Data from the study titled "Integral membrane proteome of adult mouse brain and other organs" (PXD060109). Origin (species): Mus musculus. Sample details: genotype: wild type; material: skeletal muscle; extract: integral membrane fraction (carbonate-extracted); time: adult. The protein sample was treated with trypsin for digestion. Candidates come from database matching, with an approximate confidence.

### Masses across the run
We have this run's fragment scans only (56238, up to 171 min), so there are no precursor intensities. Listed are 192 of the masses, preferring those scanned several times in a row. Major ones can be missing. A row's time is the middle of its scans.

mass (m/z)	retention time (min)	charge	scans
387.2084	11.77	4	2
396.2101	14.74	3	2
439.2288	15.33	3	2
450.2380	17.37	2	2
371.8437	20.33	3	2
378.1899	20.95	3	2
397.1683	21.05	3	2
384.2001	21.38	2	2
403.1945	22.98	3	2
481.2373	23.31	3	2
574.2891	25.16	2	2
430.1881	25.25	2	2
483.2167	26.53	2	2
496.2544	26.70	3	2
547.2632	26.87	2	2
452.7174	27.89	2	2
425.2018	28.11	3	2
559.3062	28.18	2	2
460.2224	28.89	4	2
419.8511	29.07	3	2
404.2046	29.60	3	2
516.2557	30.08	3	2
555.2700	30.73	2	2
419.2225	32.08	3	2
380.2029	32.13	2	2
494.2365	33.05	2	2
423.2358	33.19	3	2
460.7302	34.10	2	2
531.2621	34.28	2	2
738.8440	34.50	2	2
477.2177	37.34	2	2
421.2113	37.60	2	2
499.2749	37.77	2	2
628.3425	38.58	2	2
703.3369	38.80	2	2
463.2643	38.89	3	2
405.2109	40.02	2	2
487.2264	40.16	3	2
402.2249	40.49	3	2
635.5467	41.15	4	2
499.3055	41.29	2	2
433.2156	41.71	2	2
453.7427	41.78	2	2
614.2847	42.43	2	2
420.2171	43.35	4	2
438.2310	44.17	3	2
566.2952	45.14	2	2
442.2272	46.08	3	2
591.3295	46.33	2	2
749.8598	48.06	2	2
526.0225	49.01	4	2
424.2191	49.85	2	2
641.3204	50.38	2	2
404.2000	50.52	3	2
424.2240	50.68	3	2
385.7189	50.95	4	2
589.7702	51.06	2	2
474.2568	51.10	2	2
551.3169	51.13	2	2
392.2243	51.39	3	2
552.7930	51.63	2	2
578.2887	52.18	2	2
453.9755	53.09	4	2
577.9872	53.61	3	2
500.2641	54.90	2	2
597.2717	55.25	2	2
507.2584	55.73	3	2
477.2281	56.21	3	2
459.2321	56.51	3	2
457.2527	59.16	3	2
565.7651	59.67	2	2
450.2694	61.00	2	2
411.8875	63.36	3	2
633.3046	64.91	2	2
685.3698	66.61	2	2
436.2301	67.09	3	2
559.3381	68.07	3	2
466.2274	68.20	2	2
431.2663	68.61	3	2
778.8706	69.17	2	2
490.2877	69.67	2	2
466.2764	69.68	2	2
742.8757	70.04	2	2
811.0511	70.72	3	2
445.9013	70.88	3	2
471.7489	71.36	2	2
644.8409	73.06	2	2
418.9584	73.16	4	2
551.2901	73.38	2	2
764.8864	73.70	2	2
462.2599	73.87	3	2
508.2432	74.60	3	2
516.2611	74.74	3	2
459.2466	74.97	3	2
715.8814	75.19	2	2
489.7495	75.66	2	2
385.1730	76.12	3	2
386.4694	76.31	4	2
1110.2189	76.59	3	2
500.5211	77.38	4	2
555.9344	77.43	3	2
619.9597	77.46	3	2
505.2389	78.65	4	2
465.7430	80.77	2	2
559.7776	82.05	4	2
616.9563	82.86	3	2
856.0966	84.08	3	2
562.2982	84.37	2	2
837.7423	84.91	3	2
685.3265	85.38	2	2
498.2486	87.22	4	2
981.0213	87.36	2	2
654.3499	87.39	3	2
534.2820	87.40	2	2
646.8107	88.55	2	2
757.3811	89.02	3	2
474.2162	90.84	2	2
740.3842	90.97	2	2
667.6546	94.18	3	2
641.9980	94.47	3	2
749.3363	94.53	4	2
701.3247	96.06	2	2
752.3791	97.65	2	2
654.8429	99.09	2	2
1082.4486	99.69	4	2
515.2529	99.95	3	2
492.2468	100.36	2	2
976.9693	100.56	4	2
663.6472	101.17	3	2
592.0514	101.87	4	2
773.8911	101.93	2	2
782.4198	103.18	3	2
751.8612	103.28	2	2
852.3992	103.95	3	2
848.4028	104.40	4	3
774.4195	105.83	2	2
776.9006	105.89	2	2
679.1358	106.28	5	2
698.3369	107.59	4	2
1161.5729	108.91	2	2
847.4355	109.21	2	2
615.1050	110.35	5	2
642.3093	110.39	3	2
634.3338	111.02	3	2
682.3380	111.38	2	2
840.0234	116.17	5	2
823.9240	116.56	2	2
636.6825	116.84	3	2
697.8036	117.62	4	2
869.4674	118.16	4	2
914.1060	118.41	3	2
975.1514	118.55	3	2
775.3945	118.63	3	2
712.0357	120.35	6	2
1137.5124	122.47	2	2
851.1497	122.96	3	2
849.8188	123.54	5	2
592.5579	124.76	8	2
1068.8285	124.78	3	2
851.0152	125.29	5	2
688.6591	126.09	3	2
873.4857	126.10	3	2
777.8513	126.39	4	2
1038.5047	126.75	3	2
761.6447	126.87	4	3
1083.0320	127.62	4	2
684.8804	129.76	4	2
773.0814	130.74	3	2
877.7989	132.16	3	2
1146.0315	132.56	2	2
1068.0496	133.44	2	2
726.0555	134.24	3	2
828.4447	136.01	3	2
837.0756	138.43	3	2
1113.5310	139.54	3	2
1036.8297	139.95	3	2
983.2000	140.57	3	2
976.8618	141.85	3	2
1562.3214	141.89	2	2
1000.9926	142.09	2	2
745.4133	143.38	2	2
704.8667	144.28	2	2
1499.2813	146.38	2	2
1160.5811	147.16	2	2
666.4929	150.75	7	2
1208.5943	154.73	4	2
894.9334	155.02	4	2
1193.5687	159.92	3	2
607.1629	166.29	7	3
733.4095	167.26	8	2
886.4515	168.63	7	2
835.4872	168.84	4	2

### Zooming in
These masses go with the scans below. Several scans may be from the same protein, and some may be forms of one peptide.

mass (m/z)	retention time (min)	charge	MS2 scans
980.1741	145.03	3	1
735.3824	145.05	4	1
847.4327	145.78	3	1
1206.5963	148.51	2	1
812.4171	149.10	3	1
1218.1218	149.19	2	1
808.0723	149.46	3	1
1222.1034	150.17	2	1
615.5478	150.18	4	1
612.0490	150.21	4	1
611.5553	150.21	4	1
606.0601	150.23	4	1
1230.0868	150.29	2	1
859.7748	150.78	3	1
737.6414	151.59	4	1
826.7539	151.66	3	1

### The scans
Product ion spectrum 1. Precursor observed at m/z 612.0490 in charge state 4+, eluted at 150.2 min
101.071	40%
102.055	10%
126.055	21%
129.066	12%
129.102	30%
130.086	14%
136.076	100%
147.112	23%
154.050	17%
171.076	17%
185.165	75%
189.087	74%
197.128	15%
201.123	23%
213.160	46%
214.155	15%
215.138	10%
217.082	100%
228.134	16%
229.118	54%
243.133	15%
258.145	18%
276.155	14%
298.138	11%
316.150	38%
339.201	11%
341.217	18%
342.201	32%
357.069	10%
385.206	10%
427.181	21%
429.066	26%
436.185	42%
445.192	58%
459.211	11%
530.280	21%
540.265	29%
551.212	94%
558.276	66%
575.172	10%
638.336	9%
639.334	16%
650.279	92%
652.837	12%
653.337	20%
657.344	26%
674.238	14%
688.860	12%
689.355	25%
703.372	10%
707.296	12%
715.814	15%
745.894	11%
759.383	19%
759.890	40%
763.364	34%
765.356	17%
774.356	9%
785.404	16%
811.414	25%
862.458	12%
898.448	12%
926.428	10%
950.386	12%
Assigned peaks:
147.11 → y1 +K
276.16 → y2 +E
436.19 → y3 +C[+57.0215]
551.21 → y4 +D
650.28 → y5 +V
763.36 → y6 +L
926.43 → y7 +Y
774.36 → y13++
217.08 → b2 +SE
316.15 → b3 +V
445.19 → b4 +E
558.28 → b5 +L
657.34 → b6 +V
785.40 → b7 +Q
129.10 → y1-H2O
130.09 → y1-NH3
258.15 → y2-H2O
715.81 → y12-H2O++
298.14 → b3-H2O
427.18 → b4-H2O
540.27 → b5-H2O
639.33 → b6-H2O
189.09 → a2
530.28 → a5
185.17 → internal LV-CO
201.12 → internal EV-CO
213.16 → internal LV
215.14 → internal EL-CO
228.13 → internal VQ
229.12 → internal EV
243.13 → internal EL
341.22 → internal LVQ
342.20 → internal VEL
101.07 → immonium Q
102.06 → immonium E
136.08 → immonium Y
Leading candidate: SEVELVQIVIDGVNYLVDC[+57.0215]EK, carrying an aluminium ion in place of three protons (+23.958 Da) at an undetermined site
Est. probability: 0.90
Could also be: n/a

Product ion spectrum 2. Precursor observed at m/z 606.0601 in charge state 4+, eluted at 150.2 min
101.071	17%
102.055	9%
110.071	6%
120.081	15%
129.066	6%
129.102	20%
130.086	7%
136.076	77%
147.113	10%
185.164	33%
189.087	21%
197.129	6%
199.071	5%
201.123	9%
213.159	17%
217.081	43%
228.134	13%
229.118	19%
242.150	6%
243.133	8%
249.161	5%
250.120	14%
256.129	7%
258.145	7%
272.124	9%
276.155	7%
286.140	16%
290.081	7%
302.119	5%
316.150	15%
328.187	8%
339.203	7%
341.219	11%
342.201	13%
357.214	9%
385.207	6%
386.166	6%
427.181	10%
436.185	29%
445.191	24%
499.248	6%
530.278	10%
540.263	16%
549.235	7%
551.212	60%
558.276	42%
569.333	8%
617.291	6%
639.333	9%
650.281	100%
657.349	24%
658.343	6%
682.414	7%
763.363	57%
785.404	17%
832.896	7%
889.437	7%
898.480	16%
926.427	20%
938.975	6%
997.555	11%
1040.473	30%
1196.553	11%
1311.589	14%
Against scan 1, this peptide measures about 23.96 Da lighter. Recurring here: that scan's b7, y1, y2, y3, y4, y5, y6 and y7.
Assigned peaks:
147.11 → y1 +K
276.16 → y2 +E
436.19 → y3 +C[+57.0215]
551.21 → y4 +D
650.28 → y5 +V
763.36 → y6 +L
926.43 → y7 +Y
1040.47 → y8 +N
1196.55 → y10 +GV
1311.59 → y11 +D
217.08 → b2 +SE
316.15 → b3 +V
445.19 → b4 +E
558.28 → b5 +L
657.35 → b6 +V
785.40 → b7 +Q
898.48 → b8 +I
997.56 → b9 +V
129.10 → y1-H2O
130.09 → y1-NH3
258.15 → y2-H2O
199.07 → b2-H2O
427.18 → b4-H2O
540.26 → b5-H2O
639.33 → b6-H2O
189.09 → a2
530.28 → a5
185.16 → internal LV-CO
201.12 → internal EV-CO
213.16 → internal LV
228.13 → internal VQ
229.12 → internal EV
242.15 → internal QI
243.13 → internal EL
272.12 → internal DGV
286.14 → internal IDG
290.08 → internal C[+57.0215]E
328.19 → internal VID
341.22 → internal LVQ
342.20 → internal VEL
385.21 → internal VIDG
386.17 → internal DGVN
101.07 → immonium Q
102.06 → immonium E
136.08 → immonium Y
Leading candidate: SEVELVQIVIDGVNYLVDC[+57.0215]EK
Est. probability: 0.99
Could also be: n/a

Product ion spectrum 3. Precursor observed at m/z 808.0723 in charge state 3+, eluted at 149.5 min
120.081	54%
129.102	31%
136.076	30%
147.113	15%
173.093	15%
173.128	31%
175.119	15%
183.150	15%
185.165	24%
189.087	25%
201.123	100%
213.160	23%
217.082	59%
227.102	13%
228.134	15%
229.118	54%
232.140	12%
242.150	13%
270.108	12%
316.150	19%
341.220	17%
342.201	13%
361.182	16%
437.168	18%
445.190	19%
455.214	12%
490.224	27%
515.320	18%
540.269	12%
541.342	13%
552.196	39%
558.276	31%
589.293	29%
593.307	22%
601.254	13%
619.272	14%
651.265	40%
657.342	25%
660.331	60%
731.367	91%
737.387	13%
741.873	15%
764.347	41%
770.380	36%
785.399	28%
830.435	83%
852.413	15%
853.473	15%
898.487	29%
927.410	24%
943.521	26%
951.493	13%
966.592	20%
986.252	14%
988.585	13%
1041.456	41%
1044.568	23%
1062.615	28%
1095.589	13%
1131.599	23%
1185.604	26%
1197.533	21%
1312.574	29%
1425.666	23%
Assigned peaks: none
Leading candidate: unassigned

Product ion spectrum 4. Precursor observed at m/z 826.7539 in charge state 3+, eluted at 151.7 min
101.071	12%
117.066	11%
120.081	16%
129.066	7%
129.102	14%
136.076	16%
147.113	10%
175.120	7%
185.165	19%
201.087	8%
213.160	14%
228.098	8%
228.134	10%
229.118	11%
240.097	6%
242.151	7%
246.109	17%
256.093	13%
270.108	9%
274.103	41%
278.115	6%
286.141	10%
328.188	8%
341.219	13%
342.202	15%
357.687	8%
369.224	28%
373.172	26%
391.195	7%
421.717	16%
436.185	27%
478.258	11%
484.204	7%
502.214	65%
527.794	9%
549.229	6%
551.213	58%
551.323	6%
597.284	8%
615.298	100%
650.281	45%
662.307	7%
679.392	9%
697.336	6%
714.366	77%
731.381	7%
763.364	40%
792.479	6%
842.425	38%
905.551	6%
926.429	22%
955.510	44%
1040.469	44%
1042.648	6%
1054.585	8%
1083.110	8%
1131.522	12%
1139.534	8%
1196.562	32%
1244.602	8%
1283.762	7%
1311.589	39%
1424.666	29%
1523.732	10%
Assigned peaks:
147.11 → y1 +K
436.19 → y3 +C[+57.0215]E
551.21 → y4 +D
650.28 → y5 +V
763.36 → y6 +L
926.43 → y7 +Y
1040.47 → y8 +N
1139.53 → y9 +V
1196.56 → y10 +G
1311.59 → y11 +D
1424.67 → y12 +I
1523.73 → y13 +V
274.10 → b2 +[+57.0215]-SE
373.17 → b3 +V
502.21 → b4 +E
615.30 → b5 +L
714.37 → b6 +V
842.43 → b7 +Q
955.51 → b8 +I
1054.59 → b9 +V
129.10 → y1-H2O
256.09 → b2-H2O
484.20 → b4-H2O
597.28 → b5-H2O
117.07 → a1
246.11 → a2
185.17 → internal LV-CO
213.16 → internal LV
228.13 → internal VQ
229.12 → internal EV
242.15 → internal QI
278.12 → internal NY
286.14 → internal IDG
328.19 → internal VID
341.22 → internal LVQ
342.20 → internal VEL
391.20 → internal NYL
101.07 → immonium Q
136.08 → immonium Y
Leading candidate: [+57.0215]-SEVELVQIVIDGVNYLVDC[+57.0215]EK
Est. probability: 0.40
Could also be: SE[+57.0215]VELVQIVIDGVNYLVDC[+57.0215]EK, probability 0.35
Too few site-determining ions to place the modification firmly.

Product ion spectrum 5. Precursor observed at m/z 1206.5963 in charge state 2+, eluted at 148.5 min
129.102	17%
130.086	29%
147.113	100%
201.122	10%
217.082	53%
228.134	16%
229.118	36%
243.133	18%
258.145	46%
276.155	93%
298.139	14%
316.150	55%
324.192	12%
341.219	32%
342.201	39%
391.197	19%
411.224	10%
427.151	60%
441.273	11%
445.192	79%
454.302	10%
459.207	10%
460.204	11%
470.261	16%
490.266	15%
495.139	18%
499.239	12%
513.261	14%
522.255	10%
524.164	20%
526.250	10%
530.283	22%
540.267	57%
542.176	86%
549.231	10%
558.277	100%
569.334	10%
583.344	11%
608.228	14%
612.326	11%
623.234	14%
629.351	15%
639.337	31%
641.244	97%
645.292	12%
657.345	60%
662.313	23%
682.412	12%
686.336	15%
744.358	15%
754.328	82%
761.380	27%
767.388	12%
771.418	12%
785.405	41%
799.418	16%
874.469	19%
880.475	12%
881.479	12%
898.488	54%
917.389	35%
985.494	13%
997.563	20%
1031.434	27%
Against scan 2, the neutral mass is about 9.03 Da lighter. The peaks in common include scan 2's b4, b5, b6, b7, b8, b9, y1 and y2. Shifted by that mass: that scan's y3 to 427.15, y4 to 542.18, y5 to 641.24, y6 to 754.33, y7 to 917.39.
Assigned peaks:
147.11 → y1 +K
276.16 → y2 +E
427.15 → y3 +C[+47.9847]
542.18 → y4 +D
641.24 → y5 +V
754.33 → y6 +L
917.39 → y7 +Y
1031.43 → y8 +N
217.08 → b2 +SE
316.15 → b3 +V
445.19 → b4 +E
558.28 → b5 +L
657.35 → b6 +V
785.41 → b7 +Q
898.49 → b8 +I
997.56 → b9 +V
129.10 → y1-H2O
130.09 → y1-NH3
258.15 → y2-H2O
524.16 → y4-H2O
623.23 → y5-H2O
298.14 → b3-H2O
540.27 → b5-H2O
639.34 → b6-H2O
767.39 → b7-H2O
880.48 → b8-H2O
530.28 → a5
629.35 → a6
201.12 → internal EV-CO
228.13 → internal VQ
229.12 → internal EV
243.13 → internal EL
324.19 → internal VEL-H2O
341.22 → internal LVQ
342.20 → internal VEL
391.20 → internal NYL
441.27 → internal VELV
454.30 → internal LVQI
470.26 → internal ELVQ
490.27 → internal VNYL
495.14 → internal VDC[+47.9847]E
881.48 → b8-H2O M+1
Leading candidate: SEVELVQIVIDGVNYLVDC[+47.9847]EK
Est. probability: 0.90
Could also be: n/a

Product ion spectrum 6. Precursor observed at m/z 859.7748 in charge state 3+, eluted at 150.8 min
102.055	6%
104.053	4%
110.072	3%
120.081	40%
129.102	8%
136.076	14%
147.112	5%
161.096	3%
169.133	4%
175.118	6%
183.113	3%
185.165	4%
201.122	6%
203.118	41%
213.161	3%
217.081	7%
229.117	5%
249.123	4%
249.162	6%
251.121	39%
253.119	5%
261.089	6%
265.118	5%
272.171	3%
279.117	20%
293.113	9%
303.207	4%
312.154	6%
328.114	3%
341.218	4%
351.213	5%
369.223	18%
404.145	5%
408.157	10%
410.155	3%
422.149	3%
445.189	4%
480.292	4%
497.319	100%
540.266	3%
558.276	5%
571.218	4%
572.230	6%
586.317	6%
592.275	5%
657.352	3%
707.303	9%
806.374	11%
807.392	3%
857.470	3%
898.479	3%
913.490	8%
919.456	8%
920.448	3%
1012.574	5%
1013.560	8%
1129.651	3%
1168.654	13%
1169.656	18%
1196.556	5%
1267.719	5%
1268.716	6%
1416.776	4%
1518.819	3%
Assigned peaks:
147.11 → y1 +K
303.21 → y2 +K[+27.9949]
592.28 → y4 +C[+57.0215]E
707.30 → y5 +D
806.37 → y6 +V
919.46 → y7 +L
1196.56 → y9 +NY
217.08 → b2 +SE
445.19 → b4 +VE
558.28 → b5 +L
657.35 → b6 +V
898.48 → b8 +QI
129.10 → y1-H2O
540.27 → b5-H2O
102.06 → immonium E
136.08 → immonium Y
Leading candidate: SEVELVQIVIDGVNYLVDC[+57.0215]EK[+27.9949]K
Est. probability: 0.30
Could also be: SEVELVQIVIDGVNYLVDC[+57.0215]EKK[+27.9949], probability 0.10
Too few site-determining ions to place the modification firmly.

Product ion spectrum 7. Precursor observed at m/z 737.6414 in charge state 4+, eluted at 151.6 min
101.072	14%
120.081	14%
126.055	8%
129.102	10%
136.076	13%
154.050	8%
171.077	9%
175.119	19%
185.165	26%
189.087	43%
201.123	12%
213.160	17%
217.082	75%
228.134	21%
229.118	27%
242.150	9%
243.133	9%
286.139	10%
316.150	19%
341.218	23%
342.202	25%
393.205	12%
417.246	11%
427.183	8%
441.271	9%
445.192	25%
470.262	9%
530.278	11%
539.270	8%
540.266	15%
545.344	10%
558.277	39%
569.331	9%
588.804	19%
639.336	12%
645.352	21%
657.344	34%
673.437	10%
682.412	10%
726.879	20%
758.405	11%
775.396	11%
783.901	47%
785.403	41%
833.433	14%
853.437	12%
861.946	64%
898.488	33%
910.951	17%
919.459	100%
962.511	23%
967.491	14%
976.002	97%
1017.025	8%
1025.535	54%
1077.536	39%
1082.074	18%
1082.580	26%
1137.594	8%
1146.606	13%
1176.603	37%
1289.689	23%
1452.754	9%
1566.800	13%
Against scan 2, the neutral mass is about 526.33 Da heavier. Recurring here: that scan's b2, b3, b4, b5, b6, b7 and b8. Shifted by that mass: scan 2's y1 to 673.44 (y5 here), y3 to 962.51 (y7 here), y4 to 1077.54 (y8 here), y5 to 1176.60 (y9 here), y6 to 1289.69 (y10 here).
Assigned peaks:
175.12 → y1 +R
417.25 → y3 +LE
545.34 → y4 +K
673.44 → y5 +K
962.51 → y7 +C[+57.0215]E
1077.54 → y8 +D
539.27 → y8++
1176.60 → y9 +V
588.80 → y9++
1289.69 → y10 +L
645.35 → y10++
1452.75 → y11 +Y
726.88 → y11++
1566.80 → y12 +N
783.90 → y12++
833.43 → y13++ +V
861.95 → y14++ +G
919.46 → y15++ +D
976.00 → y16++ +I
1025.54 → y17++ +V
1082.07 → y18++ +I
217.08 → b2 +SE
316.15 → b3 +V
445.19 → b4 +E
558.28 → b5 +L
657.34 → b6 +V
785.40 → b7 +Q
898.49 → b8 +I
853.44 → y14-NH3++
910.95 → y15-NH3++
967.49 → y16-NH3++
1017.03 → y17-NH3++
1137.59 → y19-NH3++
427.18 → b4-H2O
540.27 → b5-H2O
639.34 → b6-H2O
189.09 → a2
530.28 → a5
185.17 → internal LV-CO
201.12 → internal EV-CO
213.16 → internal LV
228.13 → internal VQ
229.12 → internal EV
242.15 → internal QI
243.13 → internal EL
286.14 → internal IDG
341.22 → internal LVQ
342.20 → internal VEL
441.27 → internal VELV
470.26 → internal ELVQ
101.07 → immonium Q
136.08 → immonium Y
1082.58 → y18++ M+1
Leading candidate: SEVELVQIVIDGVNYLVDC[+57.0215]EKKLER
Est. probability: 0.99
Could also be: n/a

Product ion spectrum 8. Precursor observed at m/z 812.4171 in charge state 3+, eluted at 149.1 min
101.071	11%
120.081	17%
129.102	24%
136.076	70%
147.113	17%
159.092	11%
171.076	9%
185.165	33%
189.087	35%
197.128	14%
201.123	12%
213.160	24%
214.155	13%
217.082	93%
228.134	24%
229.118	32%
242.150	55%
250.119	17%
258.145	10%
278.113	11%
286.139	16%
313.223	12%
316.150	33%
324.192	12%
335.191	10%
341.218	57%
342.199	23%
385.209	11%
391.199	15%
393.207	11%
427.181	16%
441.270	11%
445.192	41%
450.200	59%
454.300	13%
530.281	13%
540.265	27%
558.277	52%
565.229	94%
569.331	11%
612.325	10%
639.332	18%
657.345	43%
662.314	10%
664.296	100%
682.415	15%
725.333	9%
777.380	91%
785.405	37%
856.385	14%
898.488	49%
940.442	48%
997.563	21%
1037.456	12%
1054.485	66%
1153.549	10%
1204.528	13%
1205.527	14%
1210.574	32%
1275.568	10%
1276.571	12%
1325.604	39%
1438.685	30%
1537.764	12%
Against scan 2, this peptide measures about 14.02 Da heavier. Recurring here: scan 2's b3, b4, b5, b6, b7, b8, b9 and y1. Moved by the same mass: that scan's y3 to 450.20, y4 to 565.23, y5 to 664.30, y6 to 777.38, y7 to 940.44.
Assigned peaks:
147.11 → y1 +K
450.20 → y3 +C[+71.0371]E
565.23 → y4 +D
664.30 → y5 +V
777.38 → y6 +L
940.44 → y7 +Y
1054.49 → y8 +N
1153.55 → y9 +V
1210.57 → y10 +G
1325.60 → y11 +D
1438.69 → y12 +I
1537.76 → y13 +V
217.08 → b2 +SE
316.15 → b3 +V
445.19 → b4 +E
558.28 → b5 +L
657.35 → b6 +V
785.41 → b7 +Q
898.49 → b8 +I
997.56 → b9 +V
129.10 → y1-H2O
258.15 → y2-H2O
1037.46 → y8-NH3
427.18 → b4-H2O
540.27 → b5-H2O
639.33 → b6-H2O
189.09 → a2
530.28 → a5
185.17 → internal LV-CO
201.12 → internal EV-CO
213.16 → internal LV
214.16 → internal QI-CO
228.13 → internal VQ
229.12 → internal EV
242.15 → internal QI
250.12 → internal NY-CO
278.11 → internal NY
286.14 → internal IDG
324.19 → internal VEL-H2O
341.22 → internal LVQ
342.20 → internal VEL
385.21 → internal VIDG
391.20 → internal NYL
441.27 → internal VELV
454.30 → internal LVQI
101.07 → immonium Q
136.08 → immonium Y
Leading candidate: SEVELVQIVIDGVNYLVDC[+71.0371]EK
Est. probability: 0.75
Could also be: n/a

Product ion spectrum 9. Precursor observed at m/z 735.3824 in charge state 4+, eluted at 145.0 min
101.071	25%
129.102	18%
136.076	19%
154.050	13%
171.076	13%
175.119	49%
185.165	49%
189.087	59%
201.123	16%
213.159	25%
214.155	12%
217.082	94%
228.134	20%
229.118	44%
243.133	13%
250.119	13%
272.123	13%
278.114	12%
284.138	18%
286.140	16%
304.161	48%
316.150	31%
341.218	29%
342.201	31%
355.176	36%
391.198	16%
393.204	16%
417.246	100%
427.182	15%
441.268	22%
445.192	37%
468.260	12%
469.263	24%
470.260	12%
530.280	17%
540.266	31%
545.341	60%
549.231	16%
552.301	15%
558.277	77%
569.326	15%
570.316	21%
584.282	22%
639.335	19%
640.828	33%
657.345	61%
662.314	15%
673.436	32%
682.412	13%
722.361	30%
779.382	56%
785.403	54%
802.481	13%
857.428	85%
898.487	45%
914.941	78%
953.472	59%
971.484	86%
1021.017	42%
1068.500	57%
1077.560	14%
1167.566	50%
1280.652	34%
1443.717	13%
Compared with scan 7, the neutral mass is about 9.04 Da lighter. The peaks in common include scan 7's b5, b6, b7, b8, y1, y3, y4 and y5. Moved by the same mass, divided by the ion's charge: that scan's y7 to 953.47, y8 to 1068.50, y9 to 1167.57, y9++ to 584.28, y10 to 1280.65.
Assigned peaks:
175.12 → y1 +R
304.16 → y2 +E
417.25 → y3 +L
545.34 → y4 +K
673.44 → y5 +K
802.48 → y6 +E
953.47 → y7 +C[+47.9847]
1068.50 → y8 +D
1167.57 → y9 +V
584.28 → y9++
1280.65 → y10 +L
640.83 → y10++
1443.72 → y11 +Y
722.36 → y11++
779.38 → y12++ +N
857.43 → y14++ +GV
914.94 → y15++ +D
971.48 → y16++ +I
1021.02 → y17++ +V
1077.56 → y18++ +I
217.08 → b2 +SE
316.15 → b3 +V
445.19 → b4 +E
558.28 → b5 +L
657.35 → b6 +V
785.40 → b7 +Q
898.49 → b8 +I
427.18 → b4-H2O
540.27 → b5-H2O
639.34 → b6-H2O
189.09 → a2
530.28 → a5
185.17 → internal LV-CO
201.12 → internal EV-CO
213.16 → internal LV
228.13 → internal VQ
229.12 → internal EV
243.13 → internal EL
250.12 → internal NY-CO
272.12 → internal DGV
278.11 → internal NY
286.14 → internal IDG
341.22 → internal LVQ
342.20 → internal VEL
391.20 → internal NYL
441.27 → internal VELV
470.26 → internal ELVQ
101.07 → immonium Q
136.08 → immonium Y
Leading candidate: SEVELVQIVIDGVNYLVDC[+47.9847]EKKLER
Est. probability: 0.90
Could also be: n/a

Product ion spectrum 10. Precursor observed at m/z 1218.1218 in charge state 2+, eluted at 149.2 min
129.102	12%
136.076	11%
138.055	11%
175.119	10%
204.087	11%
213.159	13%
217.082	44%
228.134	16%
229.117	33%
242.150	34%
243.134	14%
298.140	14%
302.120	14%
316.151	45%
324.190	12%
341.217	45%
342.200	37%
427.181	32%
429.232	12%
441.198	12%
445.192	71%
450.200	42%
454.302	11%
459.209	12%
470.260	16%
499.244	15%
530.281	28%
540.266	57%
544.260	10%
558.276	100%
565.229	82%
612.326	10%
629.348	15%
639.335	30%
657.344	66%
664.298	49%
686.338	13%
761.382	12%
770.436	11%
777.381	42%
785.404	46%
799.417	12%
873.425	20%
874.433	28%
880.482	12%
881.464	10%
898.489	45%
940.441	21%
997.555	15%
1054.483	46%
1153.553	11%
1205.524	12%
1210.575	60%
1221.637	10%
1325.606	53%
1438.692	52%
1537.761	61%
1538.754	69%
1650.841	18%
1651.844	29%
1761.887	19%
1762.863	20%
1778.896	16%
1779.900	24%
Compared with scan 2, this peptide measures about 14.02 Da heavier. Recurring here: scan 2's b2, b3, b4, b5, b6, b7, b8 and b9. Shifted by that mass: that scan's y3 to 450.20, y4 to 565.23, y5 to 664.30, y6 to 777.38, y7 to 940.44.
Assigned peaks:
450.20 → y3 +C[+71.0371]EK
565.23 → y4 +D
664.30 → y5 +V
777.38 → y6 +L
940.44 → y7 +Y
1054.48 → y8 +N
1153.55 → y9 +V
1210.58 → y10 +G
1325.61 → y11 +D
1438.69 → y12 +I
1537.76 → y13 +V
1650.84 → y14 +I
1778.90 → y15 +Q
217.08 → b2 +SE
316.15 → b3 +V
445.19 → b4 +E
558.28 → b5 +L
657.34 → b6 +V
785.40 → b7 +Q
898.49 → b8 +I
997.56 → b9 +V
129.10 → y1-H2O
1761.89 → y15-NH3
298.14 → b3-H2O
427.18 → b4-H2O
540.27 → b5-H2O
639.34 → b6-H2O
880.48 → b8-H2O
881.46 → b8-NH3
530.28 → a5
629.35 → a6
213.16 → internal LV
228.13 → internal VQ
229.12 → internal EV
242.15 → internal QI
243.13 → internal EL
324.19 → internal VEL-H2O
341.22 → internal LVQ
342.20 → internal VEL
454.30 → internal LVQI
470.26 → internal ELVQ
136.08 → immonium Y
1538.75 → y13 M+1
1651.84 → y14 M+1
1779.90 → y15 M+1
Leading candidate: SEVELVQIVIDGVNYLVDC[+71.0371]EK
Est. probability: 0.75
Could also be: n/a

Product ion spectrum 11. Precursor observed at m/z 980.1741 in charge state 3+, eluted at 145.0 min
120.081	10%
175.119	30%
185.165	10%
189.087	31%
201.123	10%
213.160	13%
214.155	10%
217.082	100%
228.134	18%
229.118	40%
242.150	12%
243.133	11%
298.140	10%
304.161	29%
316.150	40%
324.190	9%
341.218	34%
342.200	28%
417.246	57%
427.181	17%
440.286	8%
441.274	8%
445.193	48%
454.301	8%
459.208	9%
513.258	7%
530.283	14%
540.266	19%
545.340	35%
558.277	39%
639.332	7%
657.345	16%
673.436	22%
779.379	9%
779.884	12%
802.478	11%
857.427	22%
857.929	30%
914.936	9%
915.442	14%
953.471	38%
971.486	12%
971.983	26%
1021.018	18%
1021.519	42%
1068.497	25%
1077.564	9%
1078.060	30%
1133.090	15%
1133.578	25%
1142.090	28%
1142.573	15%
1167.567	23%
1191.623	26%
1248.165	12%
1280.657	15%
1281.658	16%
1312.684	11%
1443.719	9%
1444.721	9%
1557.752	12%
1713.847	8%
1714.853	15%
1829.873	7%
The same neutral mass as scan 9, at another charge and at about the same time. The peaks in common include that scan's y10, y11, y12++, y14++, y15++, y16++, y17++ and y18++.
Assigned peaks:
175.12 → y1 +R
304.16 → y2 +E
417.25 → y3 +L
545.34 → y4 +K
673.44 → y5 +K
802.48 → y6 +E
953.47 → y7 +C[+47.9847]
1068.50 → y8 +D
1167.57 → y9 +V
1280.66 → y10 +L
1443.72 → y11 +Y
1557.75 → y12 +N
779.38 → y12++
1713.85 → y14 +GV
857.43 → y14++
914.94 → y15++ +D
971.49 → y16++ +I
1021.02 → y17++ +V
1077.56 → y18++ +I
217.08 → b2 +SE
316.15 → b3 +V
445.19 → b4 +E
558.28 → b5 +L
657.35 → b6 +V
298.14 → b3-H2O
427.18 → b4-H2O
540.27 → b5-H2O
639.33 → b6-H2O
189.09 → a2
530.28 → a5
185.17 → internal LV-CO
201.12 → internal EV-CO
213.16 → internal LV
214.16 → internal QI-CO
228.13 → internal VQ
229.12 → internal EV
242.15 → internal QI
243.13 → internal EL
324.19 → internal VEL-H2O
341.22 → internal LVQ
342.20 → internal VEL
440.29 → internal VQIV
441.27 → internal VELV
454.30 → internal LVQI
779.88 → y12++ M+1
857.93 → y14++ M+1
915.44 → y15++ M+1
971.98 → y16++ M+1
1021.52 → y17++ M+1
1281.66 → y10 M+1
1444.72 → y11 M+1
1714.85 → y14 M+1
Leading candidate: SEVELVQIVIDGVNYLVDC[+47.9847]EKKLER
Est. probability: 0.90
Could also be: n/a

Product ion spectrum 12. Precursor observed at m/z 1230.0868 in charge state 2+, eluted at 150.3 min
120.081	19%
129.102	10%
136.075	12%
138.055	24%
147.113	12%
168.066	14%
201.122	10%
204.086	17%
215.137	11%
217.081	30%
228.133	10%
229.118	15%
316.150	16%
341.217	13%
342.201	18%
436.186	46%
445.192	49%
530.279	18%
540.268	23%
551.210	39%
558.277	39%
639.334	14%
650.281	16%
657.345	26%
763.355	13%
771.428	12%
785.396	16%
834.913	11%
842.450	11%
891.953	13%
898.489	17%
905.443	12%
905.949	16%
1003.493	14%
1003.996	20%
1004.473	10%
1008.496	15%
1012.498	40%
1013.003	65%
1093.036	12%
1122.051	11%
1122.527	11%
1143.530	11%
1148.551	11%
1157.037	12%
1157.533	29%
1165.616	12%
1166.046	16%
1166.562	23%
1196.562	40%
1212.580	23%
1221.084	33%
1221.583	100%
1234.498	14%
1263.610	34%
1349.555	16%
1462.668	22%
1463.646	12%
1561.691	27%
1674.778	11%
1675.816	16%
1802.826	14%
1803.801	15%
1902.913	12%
Against scan 2, the neutral mass is about 37.95 Da heavier. The peaks in common include that scan's b7, b8, y1, y3, y4, y5, y6 and y10.
Assigned peaks:
147.11 → y1 +K
436.19 → y3 +C[+57.0215]E
551.21 → y4 +D
650.28 → y5 +V
763.36 → y6 +L
1196.56 → y10
1561.69 → y13 +VID[+37.9469]
1674.78 → y14 +I
1802.83 → y15 +Q
1122.05 → y19++
217.08 → b2 +SE
316.15 → b3 +V
445.19 → b4 +E
558.28 → b5 +L
657.35 → b6 +V
785.40 → b7 +Q
898.49 → b8 +I
1263.61 → b11 +VID[+37.9469]
129.10 → y1-H2O
540.27 → b5-H2O
639.33 → b6-H2O
530.28 → a5
1221.08 → precursor-H2O++
1221.58 → precursor-NH3++
201.12 → internal EV-CO
228.13 → internal VQ
229.12 → internal EV
341.22 → internal LVQ
342.20 → internal VEL
136.08 → immonium Y
Leading candidate: SEVELVQIVIDGVNYLVDC[+57.0215]EK with a calcium ion in place of two protons (+37.947 Da) (unlocalised)
Est. probability: 0.90
Could also be: n/a

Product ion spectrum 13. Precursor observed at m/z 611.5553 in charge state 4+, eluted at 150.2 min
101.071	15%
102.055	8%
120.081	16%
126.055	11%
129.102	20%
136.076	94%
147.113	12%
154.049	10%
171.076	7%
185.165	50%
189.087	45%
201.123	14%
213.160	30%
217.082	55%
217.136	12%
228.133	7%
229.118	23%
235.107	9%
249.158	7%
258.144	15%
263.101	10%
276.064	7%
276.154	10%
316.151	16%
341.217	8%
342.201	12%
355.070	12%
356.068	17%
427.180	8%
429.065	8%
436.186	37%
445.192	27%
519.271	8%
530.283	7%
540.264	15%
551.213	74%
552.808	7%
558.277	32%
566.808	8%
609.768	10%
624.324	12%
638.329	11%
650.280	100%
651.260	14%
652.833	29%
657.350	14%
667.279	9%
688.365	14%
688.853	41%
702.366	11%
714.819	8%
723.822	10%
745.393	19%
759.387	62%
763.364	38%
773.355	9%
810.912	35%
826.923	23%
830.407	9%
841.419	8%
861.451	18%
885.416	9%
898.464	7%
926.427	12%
Relative to scan 2, the neutral mass is about 21.98 Da heavier. The peaks in common include scan 2's b6, y1, y2, y3, y4, y5, y6 and y7.
Assigned peaks:
147.11 → y1 +K
276.15 → y2 +E
436.19 → y3 +C[+57.0215]
551.21 → y4 +D
650.28 → y5 +V
763.36 → y6 +L
926.43 → y7 +Y
723.82 → y12++
773.36 → y13++ +V
217.08 → b2 +SE
316.15 → b3 +V
445.19 → b4 +E
558.28 → b5 +L
657.35 → b6 +V
129.10 → y1-H2O
258.14 → y2-H2O
714.82 → y12-H2O++
885.42 → y15-NH3++
427.18 → b4-H2O
540.26 → b5-H2O
189.09 → a2
530.28 → a5
185.17 → internal LV-CO
201.12 → internal EV-CO
213.16 → internal LV
228.13 → internal VQ
229.12 → internal EV
276.06 → internal DC[+57.0215]
341.22 → internal LVQ
342.20 → internal VEL
101.07 → immonium Q
102.06 → immonium E
136.08 → immonium Y
Leading candidate: SEVELVQIVIDGVNYLVDC[+57.0215]EK, carrying a sodium ion in place of a proton (+21.982 Da) at an undetermined site
Est. probability: 0.90
Could also be: n/a

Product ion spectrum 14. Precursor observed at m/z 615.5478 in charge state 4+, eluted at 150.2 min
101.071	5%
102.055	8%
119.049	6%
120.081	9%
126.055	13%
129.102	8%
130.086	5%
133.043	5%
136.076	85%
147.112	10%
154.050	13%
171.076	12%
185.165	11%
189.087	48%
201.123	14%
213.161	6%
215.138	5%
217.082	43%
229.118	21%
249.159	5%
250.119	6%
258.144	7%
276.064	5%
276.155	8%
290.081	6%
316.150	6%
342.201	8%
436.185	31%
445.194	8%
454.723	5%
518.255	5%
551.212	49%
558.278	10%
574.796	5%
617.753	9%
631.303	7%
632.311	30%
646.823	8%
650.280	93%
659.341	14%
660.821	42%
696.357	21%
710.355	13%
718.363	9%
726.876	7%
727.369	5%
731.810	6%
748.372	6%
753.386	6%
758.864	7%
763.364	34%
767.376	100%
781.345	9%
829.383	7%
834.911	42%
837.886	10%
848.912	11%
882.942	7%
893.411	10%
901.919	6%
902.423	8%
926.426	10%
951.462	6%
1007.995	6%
The same neutral mass as scan 12, in a different charge state and at about the same time. The peaks in common include scan 12's b3, b4, b5, y1, y3, y4, y5 and y6.
Assigned peaks:
147.11 → y1 +K
276.16 → y2 +E
436.19 → y3 +C[+57.0215]
551.21 → y4 +D
650.28 → y5 +V
763.36 → y6 +L
926.43 → y7 +Y
731.81 → y12++
781.35 → y13++ +V
837.89 → y14++ +I
901.92 → y15++ +Q
1008.00 → y17++ +LV
217.08 → b2 +SE
316.15 → b3 +V
445.19 → b4 +E
558.28 → b5 +L
129.10 → y1-H2O
130.09 → y1-NH3
258.14 → y2-H2O
829.38 → y14-NH3++
893.41 → y15-NH3++
189.09 → a2
185.17 → internal LV-CO
201.12 → internal EV-CO
213.16 → internal LV
229.12 → internal EV
276.06 → internal DC[+57.0215]
290.08 → internal C[+57.0215]E
342.20 → internal VEL
101.07 → immonium Q
102.06 → immonium E
133.04 → immonium C(cam)
136.08 → immonium Y
902.42 → y15++ M+1
Leading candidate: SEVELVQIVIDGVNYLVDC[+57.0215]EK + a calcium ion in place of two protons (+37.947 Da) (site open)
Est. probability: 0.90
Could also be: n/a

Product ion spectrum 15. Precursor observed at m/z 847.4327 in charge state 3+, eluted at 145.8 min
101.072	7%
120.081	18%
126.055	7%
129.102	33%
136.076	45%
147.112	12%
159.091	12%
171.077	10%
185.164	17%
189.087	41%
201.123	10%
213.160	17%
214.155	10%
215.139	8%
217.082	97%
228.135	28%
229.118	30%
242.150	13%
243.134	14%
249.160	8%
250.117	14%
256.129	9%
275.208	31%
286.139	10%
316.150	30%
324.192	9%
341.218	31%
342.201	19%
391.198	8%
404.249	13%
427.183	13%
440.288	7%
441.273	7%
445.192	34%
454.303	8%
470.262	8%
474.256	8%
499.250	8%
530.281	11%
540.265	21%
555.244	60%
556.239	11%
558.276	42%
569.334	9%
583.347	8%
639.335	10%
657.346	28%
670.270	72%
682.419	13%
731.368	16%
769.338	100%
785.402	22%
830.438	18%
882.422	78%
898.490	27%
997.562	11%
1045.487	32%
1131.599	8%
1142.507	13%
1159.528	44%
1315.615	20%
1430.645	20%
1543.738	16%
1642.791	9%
Against scan 5, this peptide measures about 128.10 Da heavier. The peaks in common include that scan's b3, b4, b5, b6, b7, b8, b9 and y1. Moved by the same mass: that scan's y2 to 404.25 (y3 here), y3 to 555.24 (y4 here), y4 to 670.27 (y5 here), y5 to 769.34 (y6 here), y6 to 882.42 (y7 here).
Assigned peaks:
147.11 → y1 +K
275.21 → y2 +K
404.25 → y3 +E
555.24 → y4 +C[+47.9847]
670.27 → y5 +D
769.34 → y6 +V
882.42 → y7 +L
1045.49 → y8 +Y
1159.53 → y9 +N
1315.62 → y11 +GV
1430.65 → y12 +D
1543.74 → y13 +I
1642.79 → y14 +V
217.08 → b2 +SE
316.15 → b3 +V
445.19 → b4 +E
558.28 → b5 +L
657.35 → b6 +V
785.40 → b7 +Q
898.49 → b8 +I
997.56 → b9 +V
129.10 → y1-H2O
1142.51 → y9-NH3
427.18 → b4-H2O
540.27 → b5-H2O
639.34 → b6-H2O
189.09 → a2
530.28 → a5
185.16 → internal LV-CO
201.12 → internal EV-CO
213.16 → internal LV
214.16 → internal QI-CO
215.14 → internal EL-CO
228.14 → internal VQ
229.12 → internal EV
242.15 → internal QI
243.13 → internal EL
286.14 → internal IDG
324.19 → internal VEL-H2O
341.22 → internal LVQ
342.20 → internal VEL
391.20 → internal NYL
440.29 → internal VQIV
441.27 → internal VELV
454.30 → internal LVQI
470.26 → internal ELVQ
101.07 → immonium Q
136.08 → immonium Y
Leading candidate: SEVELVQIVIDGVNYLVDC[+47.9847]EKK
Est. probability: 0.90
Could also be: n/a

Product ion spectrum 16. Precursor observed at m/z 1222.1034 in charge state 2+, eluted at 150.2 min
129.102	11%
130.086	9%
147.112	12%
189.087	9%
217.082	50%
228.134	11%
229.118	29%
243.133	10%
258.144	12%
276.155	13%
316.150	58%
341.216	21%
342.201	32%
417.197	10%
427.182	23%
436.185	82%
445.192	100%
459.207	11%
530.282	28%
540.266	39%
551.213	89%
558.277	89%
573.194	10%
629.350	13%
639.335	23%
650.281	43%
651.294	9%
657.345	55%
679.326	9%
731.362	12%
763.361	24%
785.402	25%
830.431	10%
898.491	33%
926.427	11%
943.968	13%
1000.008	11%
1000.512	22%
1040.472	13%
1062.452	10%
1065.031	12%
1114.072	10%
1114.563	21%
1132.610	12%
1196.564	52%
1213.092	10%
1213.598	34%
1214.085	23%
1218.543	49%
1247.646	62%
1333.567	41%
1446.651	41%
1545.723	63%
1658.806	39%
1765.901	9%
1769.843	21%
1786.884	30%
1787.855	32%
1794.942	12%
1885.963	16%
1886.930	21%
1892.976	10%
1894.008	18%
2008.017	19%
Same neutral mass as scan 13, in a different charge state and at about the same time. Shared peaks include that scan's b6, y1, y2, y3, y4, y5, y6 and y7.
Assigned peaks:
147.11 → y1 +K
276.16 → y2 +E
436.19 → y3 +C[+57.0215]
551.21 → y4 +D
650.28 → y5 +V
763.36 → y6 +L
926.43 → y7 +Y
1040.47 → y8 +N
1196.56 → y10 +GV
1333.57 → y11 +D[+21.9819]
1446.65 → y12 +I
1545.72 → y13 +V
1658.81 → y14 +I
1000.01 → y17++ +LVQ
1114.07 → y19++ +VE
217.08 → b2 +SE
316.15 → b3 +V
445.19 → b4 +E
558.28 → b5 +L
657.35 → b6 +V
785.40 → b7 +Q
898.49 → b8 +I
1247.65 → b11 +VID[+21.9819]
2008.02 → b18
129.10 → y1-H2O
130.09 → y1-NH3
258.14 → y2-H2O
1769.84 → y15-NH3
427.18 → b4-H2O
540.27 → b5-H2O
639.34 → b6-H2O
189.09 → a2
417.20 → a4
530.28 → a5
629.35 → a6
1213.09 → precursor-H2O++
1213.60 → precursor-NH3++
228.13 → internal VQ
229.12 → internal EV
243.13 → internal EL
341.22 → internal LVQ
342.20 → internal VEL
1000.51 → y17++ M+1
Leading candidate: SEVELVQIVIDGVNYLVDC[+57.0215]EK with a sodium ion in place of a proton (+21.982 Da); the site is not settled
Est. probability: 0.90
Could also be: n/a

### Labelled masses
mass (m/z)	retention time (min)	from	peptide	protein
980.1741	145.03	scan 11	SEVELVQIVIDGVNYLVDC[+47.9847]EKKLER	Ckmt2
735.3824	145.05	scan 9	SEVELVQIVIDGVNYLVDC[+47.9847]EKKLER	Ckmt2
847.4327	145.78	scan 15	SEVELVQIVIDGVNYLVDC[+47.9847]EKK	Ckmt2
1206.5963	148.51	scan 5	SEVELVQIVIDGVNYLVDC[+47.9847]EK	Ckmt2
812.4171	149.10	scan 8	SEVELVQIVIDGVNYLVDC[+71.0371]EK (uncertain)	Ckmt2, if the peptide is right
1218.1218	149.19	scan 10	SEVELVQIVIDGVNYLVDC[+71.0371]EK (uncertain)	Ckmt2, if the peptide is right
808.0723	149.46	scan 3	no label	-
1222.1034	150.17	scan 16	SEVELVQIVIDGVNYLVDC[+57.0215]EK + a sodium ion in place of a proton (+21.982 Da) (site open)	Ckmt2
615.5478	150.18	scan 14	SEVELVQIVIDGVNYLVDC[+57.0215]EK plus a calcium ion in place of two protons (+37.947 Da), site not determined	Ckmt2
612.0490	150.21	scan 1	SEVELVQIVIDGVNYLVDC[+57.0215]EK plus an aluminium ion in place of three protons (+23.958 Da), site not determined	Ckmt2
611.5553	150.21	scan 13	SEVELVQIVIDGVNYLVDC[+57.0215]EK with a sodium ion in place of a proton (+21.982 Da) (unlocalised)	Ckmt2
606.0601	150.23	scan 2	SEVELVQIVIDGVNYLVDC[+57.0215]EK	Ckmt2
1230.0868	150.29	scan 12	SEVELVQIVIDGVNYLVDC[+57.0215]EK, carrying a calcium ion in place of two protons (+37.947 Da) at an undetermined site	Ckmt2
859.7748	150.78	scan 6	SEVELVQIVIDGVNYLVDC[+57.0215]EK[+27.9949]K (only a guess)	Ckmt2, if the peptide is right
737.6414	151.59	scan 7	SEVELVQIVIDGVNYLVDC[+57.0215]EKKLER	Ckmt2
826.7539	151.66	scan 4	[+57.0215]-SEVELVQIVIDGVNYLVDC[+57.0215]EK (only a guess)	Ckmt2, if the peptide is right

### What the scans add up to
- Scans 1, 2, 5, 7, 9, 11, 12, 13, 14, 15 and 16: 3 peptides of Creatine kinase S-type, mitochondrial (Ckmt2, Q6P8J7). These scans cover residues 379-403 of its 419 residues. Scans 4, 6, 8 and 10 may belong here too.